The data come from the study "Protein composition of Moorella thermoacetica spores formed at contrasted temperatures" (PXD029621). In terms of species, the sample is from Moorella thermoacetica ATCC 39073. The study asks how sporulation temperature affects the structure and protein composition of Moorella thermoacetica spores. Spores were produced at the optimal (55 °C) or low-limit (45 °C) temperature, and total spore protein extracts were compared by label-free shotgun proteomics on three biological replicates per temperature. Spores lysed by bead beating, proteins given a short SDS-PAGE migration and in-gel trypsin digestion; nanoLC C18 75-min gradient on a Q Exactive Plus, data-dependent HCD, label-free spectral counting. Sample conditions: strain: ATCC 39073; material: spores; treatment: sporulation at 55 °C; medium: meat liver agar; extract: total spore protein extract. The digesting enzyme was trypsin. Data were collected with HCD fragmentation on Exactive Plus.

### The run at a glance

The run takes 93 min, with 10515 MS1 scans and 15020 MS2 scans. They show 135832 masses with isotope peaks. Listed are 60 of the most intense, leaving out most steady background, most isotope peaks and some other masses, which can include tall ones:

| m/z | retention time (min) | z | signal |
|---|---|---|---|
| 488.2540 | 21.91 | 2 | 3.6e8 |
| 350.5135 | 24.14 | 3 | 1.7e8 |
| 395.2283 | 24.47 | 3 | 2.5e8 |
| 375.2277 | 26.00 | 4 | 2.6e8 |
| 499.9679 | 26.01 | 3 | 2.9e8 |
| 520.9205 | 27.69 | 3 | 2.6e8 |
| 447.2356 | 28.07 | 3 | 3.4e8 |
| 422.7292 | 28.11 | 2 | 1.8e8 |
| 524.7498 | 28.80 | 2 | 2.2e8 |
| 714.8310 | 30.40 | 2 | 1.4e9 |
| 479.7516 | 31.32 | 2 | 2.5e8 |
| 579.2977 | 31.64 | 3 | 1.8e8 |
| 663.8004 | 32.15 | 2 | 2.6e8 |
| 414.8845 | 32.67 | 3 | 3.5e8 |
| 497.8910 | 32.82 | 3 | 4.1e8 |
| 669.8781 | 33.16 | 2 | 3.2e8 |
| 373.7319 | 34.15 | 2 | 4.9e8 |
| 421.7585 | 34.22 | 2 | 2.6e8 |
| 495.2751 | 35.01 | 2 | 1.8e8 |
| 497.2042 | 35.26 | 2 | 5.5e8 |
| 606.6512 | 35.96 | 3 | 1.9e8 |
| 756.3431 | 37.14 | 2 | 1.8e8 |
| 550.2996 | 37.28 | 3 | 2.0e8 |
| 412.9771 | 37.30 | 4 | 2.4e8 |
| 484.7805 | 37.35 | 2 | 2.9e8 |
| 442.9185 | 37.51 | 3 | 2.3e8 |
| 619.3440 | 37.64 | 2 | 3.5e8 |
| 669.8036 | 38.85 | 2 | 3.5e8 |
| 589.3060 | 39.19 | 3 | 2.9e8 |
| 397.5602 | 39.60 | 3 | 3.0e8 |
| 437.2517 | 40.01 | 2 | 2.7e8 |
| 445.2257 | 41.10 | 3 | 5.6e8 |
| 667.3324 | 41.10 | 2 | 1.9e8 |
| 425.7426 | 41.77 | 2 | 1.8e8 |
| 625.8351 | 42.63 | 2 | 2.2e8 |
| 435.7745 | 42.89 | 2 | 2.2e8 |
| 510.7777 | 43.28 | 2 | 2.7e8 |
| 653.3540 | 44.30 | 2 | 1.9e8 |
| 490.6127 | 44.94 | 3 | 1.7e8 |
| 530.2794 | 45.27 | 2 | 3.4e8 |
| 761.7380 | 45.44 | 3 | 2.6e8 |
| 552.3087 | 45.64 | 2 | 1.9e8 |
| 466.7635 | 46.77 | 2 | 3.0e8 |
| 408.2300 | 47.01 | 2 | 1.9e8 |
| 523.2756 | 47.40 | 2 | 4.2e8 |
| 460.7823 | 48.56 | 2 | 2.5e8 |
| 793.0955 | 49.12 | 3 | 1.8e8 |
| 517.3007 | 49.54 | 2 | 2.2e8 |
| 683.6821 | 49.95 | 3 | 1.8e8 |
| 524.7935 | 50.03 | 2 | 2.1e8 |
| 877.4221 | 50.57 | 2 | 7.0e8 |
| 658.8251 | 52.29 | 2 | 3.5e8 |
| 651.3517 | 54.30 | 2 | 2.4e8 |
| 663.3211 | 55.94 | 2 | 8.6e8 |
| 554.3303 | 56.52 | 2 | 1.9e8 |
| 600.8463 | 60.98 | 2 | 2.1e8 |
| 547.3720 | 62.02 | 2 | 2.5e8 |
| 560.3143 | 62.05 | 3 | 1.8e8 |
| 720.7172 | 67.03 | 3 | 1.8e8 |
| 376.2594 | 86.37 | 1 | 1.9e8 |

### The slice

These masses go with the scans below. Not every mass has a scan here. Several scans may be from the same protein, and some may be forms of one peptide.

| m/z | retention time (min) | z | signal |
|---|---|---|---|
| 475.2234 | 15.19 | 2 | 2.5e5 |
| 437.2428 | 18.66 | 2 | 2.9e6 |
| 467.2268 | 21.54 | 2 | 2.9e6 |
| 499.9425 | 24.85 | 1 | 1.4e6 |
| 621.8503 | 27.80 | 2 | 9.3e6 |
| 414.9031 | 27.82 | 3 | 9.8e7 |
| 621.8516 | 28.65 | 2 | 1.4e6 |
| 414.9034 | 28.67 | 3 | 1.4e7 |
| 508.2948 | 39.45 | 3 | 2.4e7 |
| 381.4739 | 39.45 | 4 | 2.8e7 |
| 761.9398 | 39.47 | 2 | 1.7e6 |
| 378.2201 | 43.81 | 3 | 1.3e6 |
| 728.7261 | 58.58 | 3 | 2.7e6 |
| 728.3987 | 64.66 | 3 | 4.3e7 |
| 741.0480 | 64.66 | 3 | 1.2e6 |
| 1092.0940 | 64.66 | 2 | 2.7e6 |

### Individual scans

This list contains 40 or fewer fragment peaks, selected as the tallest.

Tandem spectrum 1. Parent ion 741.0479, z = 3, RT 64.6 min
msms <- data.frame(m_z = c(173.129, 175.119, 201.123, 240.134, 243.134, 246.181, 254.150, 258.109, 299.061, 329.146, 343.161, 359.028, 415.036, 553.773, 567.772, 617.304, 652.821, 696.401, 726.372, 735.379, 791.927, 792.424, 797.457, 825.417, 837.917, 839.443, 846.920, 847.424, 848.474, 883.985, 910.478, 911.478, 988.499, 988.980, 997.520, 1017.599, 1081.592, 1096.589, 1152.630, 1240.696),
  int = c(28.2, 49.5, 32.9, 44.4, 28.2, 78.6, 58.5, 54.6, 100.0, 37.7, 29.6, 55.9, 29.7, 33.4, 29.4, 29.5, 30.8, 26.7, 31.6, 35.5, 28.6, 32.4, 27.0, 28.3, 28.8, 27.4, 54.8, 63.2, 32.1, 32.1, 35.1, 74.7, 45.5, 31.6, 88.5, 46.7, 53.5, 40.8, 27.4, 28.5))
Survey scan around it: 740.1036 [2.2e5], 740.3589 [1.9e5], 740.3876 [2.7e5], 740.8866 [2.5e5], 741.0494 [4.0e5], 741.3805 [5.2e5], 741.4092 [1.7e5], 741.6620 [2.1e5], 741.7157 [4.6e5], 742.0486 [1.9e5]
Peak assignments: 246.181 y2; 254.150 b3-H2O; 343.161 int(IND); 567.772 b10++; 617.304 b11++; 652.821 b12++; 735.379 precursor-NH3+++; 837.917 y15-H2O++; 846.920 y15++; 847.424 y15++ isotope
Match: ASLEKPELEVVAINDITDVK with a calcium ion in place of two protons (+37.947 Da) (unlocalised)
Assignment confidence: possible, 40%
Alternatives: none of these [possible, 60%]
Source protein: Glyceraldehyde-3-phosphate dehydrogenase (Moth_0262, Q2RLU2), if the peptide is right

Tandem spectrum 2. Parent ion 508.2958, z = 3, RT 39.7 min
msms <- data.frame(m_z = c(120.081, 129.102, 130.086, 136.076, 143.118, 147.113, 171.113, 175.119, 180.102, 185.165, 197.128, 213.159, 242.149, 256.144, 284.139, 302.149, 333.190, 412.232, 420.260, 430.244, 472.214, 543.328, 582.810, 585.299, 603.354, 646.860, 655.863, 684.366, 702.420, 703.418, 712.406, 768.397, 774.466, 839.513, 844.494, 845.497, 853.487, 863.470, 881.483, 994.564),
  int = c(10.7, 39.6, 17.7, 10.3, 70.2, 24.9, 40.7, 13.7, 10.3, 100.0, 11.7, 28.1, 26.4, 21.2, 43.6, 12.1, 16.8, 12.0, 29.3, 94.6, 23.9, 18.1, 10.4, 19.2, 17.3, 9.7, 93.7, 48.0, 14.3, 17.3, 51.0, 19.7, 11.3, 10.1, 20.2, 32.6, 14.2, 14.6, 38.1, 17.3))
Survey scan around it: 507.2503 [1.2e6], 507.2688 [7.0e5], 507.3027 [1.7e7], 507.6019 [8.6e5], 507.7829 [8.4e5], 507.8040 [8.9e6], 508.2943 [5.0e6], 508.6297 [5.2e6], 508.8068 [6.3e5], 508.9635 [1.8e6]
Peak assignments: 129.102 y1-H2O; 130.086 y1-NH3; 147.113 y1; 185.165 a2; 213.159 b2; 256.144 int(PW-CO); 284.139 int(PW); 333.190 y2; 412.232 y3-H2O; 420.260 y7++; 430.244 y3; 472.214 int(AERD); 543.328 y4; 646.860 y11-H2O++; 655.863 y11++; 684.366 b6; 712.406 y12++; 839.513 y7
Match: VLAERDPAKLPWK
Assignment confidence: confident, 99%
Source protein: Glyceraldehyde-3-phosphate dehydrogenase (Moth_0262, Q2RLU2)

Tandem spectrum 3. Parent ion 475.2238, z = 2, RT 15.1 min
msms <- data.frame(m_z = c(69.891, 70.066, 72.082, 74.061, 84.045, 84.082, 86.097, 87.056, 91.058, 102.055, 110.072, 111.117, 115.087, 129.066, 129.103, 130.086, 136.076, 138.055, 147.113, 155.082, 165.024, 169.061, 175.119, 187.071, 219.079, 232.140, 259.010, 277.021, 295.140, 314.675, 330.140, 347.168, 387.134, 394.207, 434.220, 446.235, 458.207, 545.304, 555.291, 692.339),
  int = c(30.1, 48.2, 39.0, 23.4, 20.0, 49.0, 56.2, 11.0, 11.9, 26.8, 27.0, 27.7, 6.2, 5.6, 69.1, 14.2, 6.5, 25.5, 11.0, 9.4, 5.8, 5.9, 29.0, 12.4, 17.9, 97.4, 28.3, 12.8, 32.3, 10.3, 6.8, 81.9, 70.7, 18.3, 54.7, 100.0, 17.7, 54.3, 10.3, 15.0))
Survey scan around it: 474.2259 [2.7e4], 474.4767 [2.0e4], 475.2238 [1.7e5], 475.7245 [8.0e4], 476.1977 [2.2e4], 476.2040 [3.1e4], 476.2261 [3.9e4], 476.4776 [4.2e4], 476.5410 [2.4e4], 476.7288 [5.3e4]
Peak assignments: 72.082 immonium V; 84.045 immonium E-H2O; 102.055 a1; 129.066 int(GA); 169.061 b2-H2O; 175.119 y1; 187.071 b2; 219.079 int(AM(+15.99)); 232.140 y2; 330.140 y3-NH3; 347.168 y3; 387.134 b4-H2O; 446.235 y4; 545.304 y5; 692.339 y6
Match: EGAM(+15.99)VVN(+0.98)GR
Assignment confidence: confident, 99%
Source protein: Glyceraldehyde-3-phosphate dehydrogenase (Moth_0262, Q2RLU2)

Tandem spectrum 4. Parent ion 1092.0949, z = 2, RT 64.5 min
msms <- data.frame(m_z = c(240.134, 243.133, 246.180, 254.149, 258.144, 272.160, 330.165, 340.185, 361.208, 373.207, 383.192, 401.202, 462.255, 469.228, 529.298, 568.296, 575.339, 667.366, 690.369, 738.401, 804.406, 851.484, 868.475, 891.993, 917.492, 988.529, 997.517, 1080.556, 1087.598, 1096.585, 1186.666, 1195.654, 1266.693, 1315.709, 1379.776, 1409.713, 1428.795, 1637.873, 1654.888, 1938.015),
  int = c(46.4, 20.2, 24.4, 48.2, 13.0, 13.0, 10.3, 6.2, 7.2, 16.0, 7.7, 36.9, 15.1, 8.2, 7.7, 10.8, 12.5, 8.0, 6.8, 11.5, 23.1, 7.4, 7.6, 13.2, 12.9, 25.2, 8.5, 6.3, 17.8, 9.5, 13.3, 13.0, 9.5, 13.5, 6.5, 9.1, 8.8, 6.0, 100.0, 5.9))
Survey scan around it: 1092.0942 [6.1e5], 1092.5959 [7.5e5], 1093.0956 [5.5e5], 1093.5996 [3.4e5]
Peak assignments: 240.134 int(EK-H2O); 243.133 int(LE); 246.180 y2; 254.149 b3-H2O; 258.144 int(EK); 272.160 b3; 330.165 int(SLE); 340.185 int(PEL); 361.208 y3; 373.207 a4; 383.192 b4-H2O; 401.202 b4; 462.255 y4; 469.228 int(PELE); 529.298 b5; 568.296 int(PELEV); 575.339 y5; 667.366 int(PELEVV); 690.369 y6; 738.401 b14-H2O++; 804.406 y7; 868.475 b8; 891.993 y16++; 917.492 y8; 988.529 y9; 997.517 b9; 1087.598 y10; 1096.585 b10; 1186.666 y11; 1195.654 b11; 1266.693 b12; 1315.709 y12; 1379.776 b13; 1428.795 y13; 1637.873 y15-NH3; 1654.888 y15; 1938.015 b18
Match: ASLEKPELEVVAINDITDVK
Assignment confidence: confident, 99%
Source protein: Glyceraldehyde-3-phosphate dehydrogenase (Moth_0262, Q2RLU2)

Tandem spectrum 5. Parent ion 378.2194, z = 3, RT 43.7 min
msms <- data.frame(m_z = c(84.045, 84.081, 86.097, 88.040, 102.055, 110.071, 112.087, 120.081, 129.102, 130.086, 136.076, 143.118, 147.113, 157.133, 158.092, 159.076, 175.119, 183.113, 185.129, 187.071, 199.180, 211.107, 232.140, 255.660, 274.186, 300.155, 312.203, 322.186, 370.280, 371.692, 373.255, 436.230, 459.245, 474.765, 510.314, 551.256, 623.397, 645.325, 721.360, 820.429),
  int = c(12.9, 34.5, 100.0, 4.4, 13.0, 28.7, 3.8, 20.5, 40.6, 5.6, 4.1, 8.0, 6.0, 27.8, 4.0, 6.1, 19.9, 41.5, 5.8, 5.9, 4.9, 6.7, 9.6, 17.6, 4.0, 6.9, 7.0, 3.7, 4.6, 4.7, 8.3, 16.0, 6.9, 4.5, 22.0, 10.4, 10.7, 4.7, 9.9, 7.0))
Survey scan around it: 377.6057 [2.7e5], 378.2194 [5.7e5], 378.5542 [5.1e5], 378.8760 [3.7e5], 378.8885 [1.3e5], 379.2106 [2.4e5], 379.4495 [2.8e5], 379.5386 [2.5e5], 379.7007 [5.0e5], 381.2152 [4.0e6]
Peak assignments: 84.081 immonium K-NH3; 86.097 immonium L/I; 112.087 immonium R-NH3; 120.081 immonium F; 157.133 a2; 158.092 y1-NH3; 175.119 y1; 185.129 b2; 232.140 y2; 436.230 y4; 474.765 y9++; 551.256 y5; 721.360 y7; 820.429 y8
Match: AIKVGIN(+0.98)GFGR
Assignment confidence: confident, 99%
Source protein: Glyceraldehyde-3-phosphate dehydrogenase (Moth_0262, Q2RLU2)

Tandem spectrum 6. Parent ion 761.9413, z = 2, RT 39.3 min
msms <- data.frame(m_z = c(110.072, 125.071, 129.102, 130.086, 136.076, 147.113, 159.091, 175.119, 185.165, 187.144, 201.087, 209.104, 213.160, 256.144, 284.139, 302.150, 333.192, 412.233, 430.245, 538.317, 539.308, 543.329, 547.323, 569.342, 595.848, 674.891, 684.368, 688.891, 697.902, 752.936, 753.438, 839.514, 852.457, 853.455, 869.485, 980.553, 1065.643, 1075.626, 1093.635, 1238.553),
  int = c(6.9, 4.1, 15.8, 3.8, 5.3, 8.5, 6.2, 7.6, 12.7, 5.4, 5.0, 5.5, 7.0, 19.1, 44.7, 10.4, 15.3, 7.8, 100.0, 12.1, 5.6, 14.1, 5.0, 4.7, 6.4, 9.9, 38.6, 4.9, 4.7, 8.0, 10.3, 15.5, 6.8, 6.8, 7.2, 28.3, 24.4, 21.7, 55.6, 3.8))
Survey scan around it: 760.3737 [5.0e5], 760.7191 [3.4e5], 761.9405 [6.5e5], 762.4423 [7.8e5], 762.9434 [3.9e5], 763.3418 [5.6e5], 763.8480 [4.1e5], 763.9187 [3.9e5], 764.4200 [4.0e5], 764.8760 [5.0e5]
The same neutral mass as scan 2, in a different charge state and at about the same time. The peaks in common include scan 2's b2, b6, y1, y2, y3, y4 and y7.
Peak assignments: 129.102 y1-H2O; 130.086 y1-NH3; 147.113 y1; 159.091 immonium W; 185.165 a2; 201.087 int(AE); 213.160 b2; 256.144 int(PW-CO); 284.139 int(PW); 333.192 y2; 412.233 y3-H2O; 430.245 y3; 538.317 b10-H2O++; 543.329 y4; 547.323 b10++; 569.342 b5; 595.848 b11++; 684.368 b6; 688.891 b12++; 752.936 precursor-H2O++; 753.438 precursor-H2O++ isotope; 839.514 y7; 852.457 b8; 853.455 b8 isotope; 980.553 b9; 1065.643 a10; 1075.626 b10-H2O; 1093.635 b10
Match: VLAERDPAKLPWK
Assignment confidence: confident, 99%
Source protein: Glyceraldehyde-3-phosphate dehydrogenase (Moth_0262, Q2RLU2)

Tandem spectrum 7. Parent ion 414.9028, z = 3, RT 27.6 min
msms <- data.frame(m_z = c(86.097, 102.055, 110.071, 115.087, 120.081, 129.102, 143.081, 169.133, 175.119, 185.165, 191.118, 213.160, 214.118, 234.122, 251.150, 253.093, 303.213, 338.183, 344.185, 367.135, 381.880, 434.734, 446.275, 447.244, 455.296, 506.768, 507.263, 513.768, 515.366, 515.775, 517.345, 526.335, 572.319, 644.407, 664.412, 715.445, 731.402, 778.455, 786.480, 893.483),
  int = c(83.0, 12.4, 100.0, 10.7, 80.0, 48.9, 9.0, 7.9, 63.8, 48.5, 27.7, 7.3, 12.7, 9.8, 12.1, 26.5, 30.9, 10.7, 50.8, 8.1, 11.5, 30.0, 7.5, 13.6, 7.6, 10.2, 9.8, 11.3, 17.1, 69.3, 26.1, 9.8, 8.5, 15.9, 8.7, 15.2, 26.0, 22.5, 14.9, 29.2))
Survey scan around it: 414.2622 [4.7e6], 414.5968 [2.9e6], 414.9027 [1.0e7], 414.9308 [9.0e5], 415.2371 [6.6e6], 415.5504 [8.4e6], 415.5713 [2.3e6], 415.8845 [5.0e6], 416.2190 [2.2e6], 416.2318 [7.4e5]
Peak assignments: 86.097 immonium L/I; 110.071 immonium H; 120.081 immonium F; 175.119 y1; 185.165 a2; 213.160 b2; 251.150 int(LH); 253.093 int(HD); 303.213 y2; 344.185 y8+++; 367.135 int(HDN); 381.880 y9+++; 447.244 y7++; 506.768 y8-H2O++; 507.263 y8-NH3++; 515.775 y8++; 517.345 y4; 572.319 y9++; 664.412 y5; 778.455 y6; 893.483 y7
Match: VLHDNFTIKR
Assignment confidence: confident, 99%
Source protein: Glyceraldehyde-3-phosphate dehydrogenase (Moth_0262, Q2RLU2)

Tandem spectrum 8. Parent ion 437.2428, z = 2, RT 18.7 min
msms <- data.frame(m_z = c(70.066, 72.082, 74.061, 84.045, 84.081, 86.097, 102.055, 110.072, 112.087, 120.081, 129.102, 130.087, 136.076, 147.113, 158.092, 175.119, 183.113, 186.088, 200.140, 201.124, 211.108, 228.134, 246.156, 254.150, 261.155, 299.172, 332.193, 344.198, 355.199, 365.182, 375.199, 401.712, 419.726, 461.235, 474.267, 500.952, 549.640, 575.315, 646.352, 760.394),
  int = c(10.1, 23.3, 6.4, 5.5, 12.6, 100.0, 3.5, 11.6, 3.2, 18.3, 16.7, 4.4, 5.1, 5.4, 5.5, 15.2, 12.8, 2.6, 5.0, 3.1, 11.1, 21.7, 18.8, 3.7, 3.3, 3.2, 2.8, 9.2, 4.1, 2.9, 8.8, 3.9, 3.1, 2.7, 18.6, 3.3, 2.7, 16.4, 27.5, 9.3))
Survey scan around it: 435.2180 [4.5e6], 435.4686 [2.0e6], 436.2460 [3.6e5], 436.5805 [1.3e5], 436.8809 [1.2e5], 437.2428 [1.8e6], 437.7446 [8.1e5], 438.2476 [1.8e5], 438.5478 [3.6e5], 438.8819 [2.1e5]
Peak assignments: 72.082 immonium V; 74.061 immonium T; 84.045 immonium E-H2O; 86.097 immonium L/I; 102.055 immonium E; 112.087 immonium R-NH3; 158.092 y1-NH3; 175.119 y1; 183.113 int(TV-H2O); 186.088 int(NA); 200.140 a2; 201.124 int(TV); 211.108 b2-NH3; 228.134 b2; 246.156 y2; 299.172 b3; 375.199 y3; 474.267 y4; 575.315 y5; 646.352 y6; 760.394 y7
Match: LNATVEAR
Assignment confidence: confident, 99%
Source protein: Glyceraldehyde-3-phosphate dehydrogenase (Moth_0262, Q2RLU2)

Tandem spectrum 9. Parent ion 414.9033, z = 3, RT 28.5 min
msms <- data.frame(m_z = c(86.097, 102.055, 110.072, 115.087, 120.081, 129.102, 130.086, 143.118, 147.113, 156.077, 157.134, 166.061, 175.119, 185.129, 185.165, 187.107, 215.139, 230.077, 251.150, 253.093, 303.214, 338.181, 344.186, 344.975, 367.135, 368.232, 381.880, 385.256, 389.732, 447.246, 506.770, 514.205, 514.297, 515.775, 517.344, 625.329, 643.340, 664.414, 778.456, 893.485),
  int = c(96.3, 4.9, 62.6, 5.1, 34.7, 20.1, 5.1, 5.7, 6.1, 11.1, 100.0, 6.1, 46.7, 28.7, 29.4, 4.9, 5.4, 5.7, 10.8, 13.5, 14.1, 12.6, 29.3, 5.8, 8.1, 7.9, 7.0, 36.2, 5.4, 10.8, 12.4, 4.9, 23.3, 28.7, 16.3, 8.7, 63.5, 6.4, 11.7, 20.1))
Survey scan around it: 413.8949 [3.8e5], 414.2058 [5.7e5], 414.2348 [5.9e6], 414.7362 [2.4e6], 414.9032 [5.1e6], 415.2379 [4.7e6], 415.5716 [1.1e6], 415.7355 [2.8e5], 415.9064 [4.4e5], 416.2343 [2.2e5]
Same precursor as scan 7. The peaks in common include that scan's y4, y5, y6, y7, y7++, y8++, y8+++ and y9+++.
Peak assignments: 86.097 immonium L/I; 110.072 immonium H; 120.081 immonium F; 175.119 y1; 185.165 a2; 215.139 int(TI); 230.077 int(DN); 251.150 int(LH); 253.093 int(HD); 303.214 y2; 344.186 y8+++; 367.135 int(HDN); 381.880 y9+++; 389.732 y6++; 447.246 y7++; 506.770 y8-H2O++; 514.205 int(HDNF); 515.775 y8++; 517.344 y4; 664.414 y5; 778.456 y6; 893.485 y7
Match: VLHDNFTIKR
Assignment confidence: confident, 99%
Source protein: Glyceraldehyde-3-phosphate dehydrogenase (Moth_0262, Q2RLU2)

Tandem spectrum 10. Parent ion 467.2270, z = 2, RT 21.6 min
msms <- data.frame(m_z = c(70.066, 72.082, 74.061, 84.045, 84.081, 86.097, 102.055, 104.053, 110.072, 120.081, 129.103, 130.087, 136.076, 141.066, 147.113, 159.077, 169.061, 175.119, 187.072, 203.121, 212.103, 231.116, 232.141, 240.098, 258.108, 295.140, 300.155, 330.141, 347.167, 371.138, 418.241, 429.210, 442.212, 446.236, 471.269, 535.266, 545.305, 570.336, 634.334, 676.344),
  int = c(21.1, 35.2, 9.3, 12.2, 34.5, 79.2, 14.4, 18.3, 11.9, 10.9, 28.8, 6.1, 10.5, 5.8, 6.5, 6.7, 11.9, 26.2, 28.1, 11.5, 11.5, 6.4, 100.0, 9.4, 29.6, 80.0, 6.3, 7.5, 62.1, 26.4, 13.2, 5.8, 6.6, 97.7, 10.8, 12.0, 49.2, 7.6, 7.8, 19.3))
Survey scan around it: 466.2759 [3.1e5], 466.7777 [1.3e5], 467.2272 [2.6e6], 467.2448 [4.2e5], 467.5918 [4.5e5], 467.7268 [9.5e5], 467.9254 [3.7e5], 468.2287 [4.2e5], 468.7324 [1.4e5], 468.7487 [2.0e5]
Relative to scan 3, this peptide measures about 15.99 Da lighter. Shared peaks include that scan's b2, y1, y2, y3, y4 and y5. Shifted by that mass: scan 3's y6 to 676.344.
Peak assignments: 72.082 immonium V; 84.045 immonium E-H2O; 102.055 a1; 104.053 immonium M; 159.077 a2; 169.061 b2-H2O; 175.119 y1; 187.072 b2; 203.121 int(MV-CO); 231.116 int(MV); 232.141 y2; 240.098 b3-H2O; 258.108 b3; 330.141 y3-NH3; 347.167 y3; 371.138 b4-H2O; 429.210 y4-NH3; 446.236 y4; 545.305 y5; 676.344 y6
Match: EGAMVVN(+0.98)GR
Assignment confidence: confident, 99%
Source protein: Glyceraldehyde-3-phosphate dehydrogenase (Moth_0262, Q2RLU2)

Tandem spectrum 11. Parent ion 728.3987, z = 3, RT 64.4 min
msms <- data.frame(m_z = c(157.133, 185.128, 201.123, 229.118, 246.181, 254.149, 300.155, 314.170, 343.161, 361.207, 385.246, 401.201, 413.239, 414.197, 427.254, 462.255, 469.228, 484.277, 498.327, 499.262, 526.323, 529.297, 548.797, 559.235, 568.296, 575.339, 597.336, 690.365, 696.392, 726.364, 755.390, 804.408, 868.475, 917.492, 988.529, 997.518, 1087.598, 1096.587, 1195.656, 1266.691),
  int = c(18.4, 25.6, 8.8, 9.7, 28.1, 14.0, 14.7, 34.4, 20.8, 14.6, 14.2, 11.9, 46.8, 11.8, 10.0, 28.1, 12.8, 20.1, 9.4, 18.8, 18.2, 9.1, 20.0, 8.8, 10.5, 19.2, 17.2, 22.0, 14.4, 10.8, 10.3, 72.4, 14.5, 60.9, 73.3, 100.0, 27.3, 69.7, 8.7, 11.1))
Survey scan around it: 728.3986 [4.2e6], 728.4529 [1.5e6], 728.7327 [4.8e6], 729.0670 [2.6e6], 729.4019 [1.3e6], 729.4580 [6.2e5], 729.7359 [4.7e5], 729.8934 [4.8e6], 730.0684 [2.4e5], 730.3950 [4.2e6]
The same neutral mass as scan 4, in a different charge state and at about the same time. Recurring here: that scan's y3, y4, y5, y6, y7, y8, y9 and y10.
Peak assignments: 157.133 int(AI-CO); 185.128 int(AI); 201.123 int(SL); 229.118 int(EV); 246.181 y2; 254.149 b3-H2O; 343.161 int(IND); 361.207 y3; 401.201 b4; 414.197 int(AIND); 462.255 y4; 469.228 int(PELE); 499.262 b9++; 529.297 b5; 548.797 b10++; 568.296 int(PELEV); 575.339 y5; 690.365 y6; 755.390 b7; 804.408 y7; 868.475 b8; 917.492 y8; 988.529 y9; 997.518 b9; 1087.598 y10; 1096.587 b10; 1195.656 b11; 1266.691 b12
Match: ASLEKPELEVVAINDITDVK
Assignment confidence: confident, 99%
Source protein: Glyceraldehyde-3-phosphate dehydrogenase (Moth_0262, Q2RLU2)

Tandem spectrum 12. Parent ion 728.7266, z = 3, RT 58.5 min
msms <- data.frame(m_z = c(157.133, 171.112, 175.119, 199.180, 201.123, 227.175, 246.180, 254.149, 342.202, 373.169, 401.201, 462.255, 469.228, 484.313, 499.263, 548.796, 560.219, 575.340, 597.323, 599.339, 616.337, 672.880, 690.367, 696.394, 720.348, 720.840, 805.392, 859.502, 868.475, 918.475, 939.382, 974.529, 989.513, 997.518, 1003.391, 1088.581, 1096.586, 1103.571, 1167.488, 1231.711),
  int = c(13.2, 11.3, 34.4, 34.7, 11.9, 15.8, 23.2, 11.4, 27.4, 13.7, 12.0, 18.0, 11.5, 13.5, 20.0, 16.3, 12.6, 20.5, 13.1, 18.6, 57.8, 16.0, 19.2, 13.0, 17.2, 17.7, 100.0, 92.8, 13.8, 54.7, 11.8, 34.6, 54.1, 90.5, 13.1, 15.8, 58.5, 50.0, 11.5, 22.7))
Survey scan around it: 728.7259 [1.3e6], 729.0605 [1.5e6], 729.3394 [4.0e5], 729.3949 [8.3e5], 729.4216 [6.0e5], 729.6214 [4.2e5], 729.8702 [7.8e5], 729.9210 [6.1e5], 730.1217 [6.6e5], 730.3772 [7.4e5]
Against scan 4, the neutral mass is about 0.98 Da heavier. Shared peaks include scan 4's b4, b8, b9, b10, y2, y4, y5 and y6. Moved by the same mass: scan 4's y7 to 805.392, y8 to 918.475, y9 to 989.513, y10 to 1088.581.
Peak assignments: 171.112 int(VA); 201.123 int(SL); 246.180 y2; 254.149 b3-H2O; 342.202 int(LEV); 401.201 b4; 462.255 y4; 469.228 int(PELE); 499.263 b9++; 548.796 b10++; 575.340 y5; 690.367 y6; 805.392 y7; 868.475 b8; 918.475 y8; 989.513 y9; 997.518 b9; 1088.581 y10; 1096.586 b10
Match: ASLEKPELEVVAIN(+0.98)DITDVK
Assignment confidence: confident, 99%
Source protein: Glyceraldehyde-3-phosphate dehydrogenase (Moth_0262, Q2RLU2)

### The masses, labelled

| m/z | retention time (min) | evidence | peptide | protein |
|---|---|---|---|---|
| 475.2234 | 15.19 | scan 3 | EGAM(+15.99)VVN(+0.98)GR | Glyceraldehyde-3-phosphate dehydrogenase (Q2RLU2) |
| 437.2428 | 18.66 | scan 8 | LNATVEAR | Glyceraldehyde-3-phosphate dehydrogenase (Q2RLU2) |
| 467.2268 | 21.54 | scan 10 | EGAMVVN(+0.98)GR | Glyceraldehyde-3-phosphate dehydrogenase (Q2RLU2) |
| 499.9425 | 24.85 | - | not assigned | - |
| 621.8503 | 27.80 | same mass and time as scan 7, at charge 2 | VLHDNFTIKR | Glyceraldehyde-3-phosphate dehydrogenase (Q2RLU2) |
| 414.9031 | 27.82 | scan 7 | VLHDNFTIKR | Glyceraldehyde-3-phosphate dehydrogenase (Q2RLU2) |
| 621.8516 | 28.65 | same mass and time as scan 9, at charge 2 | VLHDNFTIKR | Glyceraldehyde-3-phosphate dehydrogenase (Q2RLU2) |
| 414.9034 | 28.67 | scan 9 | VLHDNFTIKR | Glyceraldehyde-3-phosphate dehydrogenase (Q2RLU2) |
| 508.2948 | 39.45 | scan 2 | VLAERDPAKLPWK | Glyceraldehyde-3-phosphate dehydrogenase (Q2RLU2) |
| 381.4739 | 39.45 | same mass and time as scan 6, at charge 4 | VLAERDPAKLPWK | Glyceraldehyde-3-phosphate dehydrogenase (Q2RLU2) |
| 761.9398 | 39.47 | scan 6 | VLAERDPAKLPWK | Glyceraldehyde-3-phosphate dehydrogenase (Q2RLU2) |
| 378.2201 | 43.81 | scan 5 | AIKVGIN(+0.98)GFGR | Glyceraldehyde-3-phosphate dehydrogenase (Q2RLU2) |
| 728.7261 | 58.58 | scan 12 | ASLEKPELEVVAIN(+0.98)DITDVK | Glyceraldehyde-3-phosphate dehydrogenase (Q2RLU2) |
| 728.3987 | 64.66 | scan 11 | ASLEKPELEVVAINDITDVK | Glyceraldehyde-3-phosphate dehydrogenase (Q2RLU2) |
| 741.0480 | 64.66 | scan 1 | ASLEKPELEVVAINDITDVK with a calcium ion in place of two protons (+37.947 Da) (unlocalised) (only a guess) | Glyceraldehyde-3-phosphate dehydrogenase (Q2RLU2), if the peptide is right |
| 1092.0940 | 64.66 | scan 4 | ASLEKPELEVVAINDITDVK | Glyceraldehyde-3-phosphate dehydrogenase (Q2RLU2) |

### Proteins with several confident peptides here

- Scans 2, 3, 4, 5, 6, 7, 8, 9, 10, 11 and 12: 6 peptides of Glyceraldehyde-3-phosphate dehydrogenase (Moth_0262, Q2RLU2). These scans cover residues 2-12, 20-39, 54-70, 74-86 and 163-172 of its 335 residues. Scan 1 may belong here too.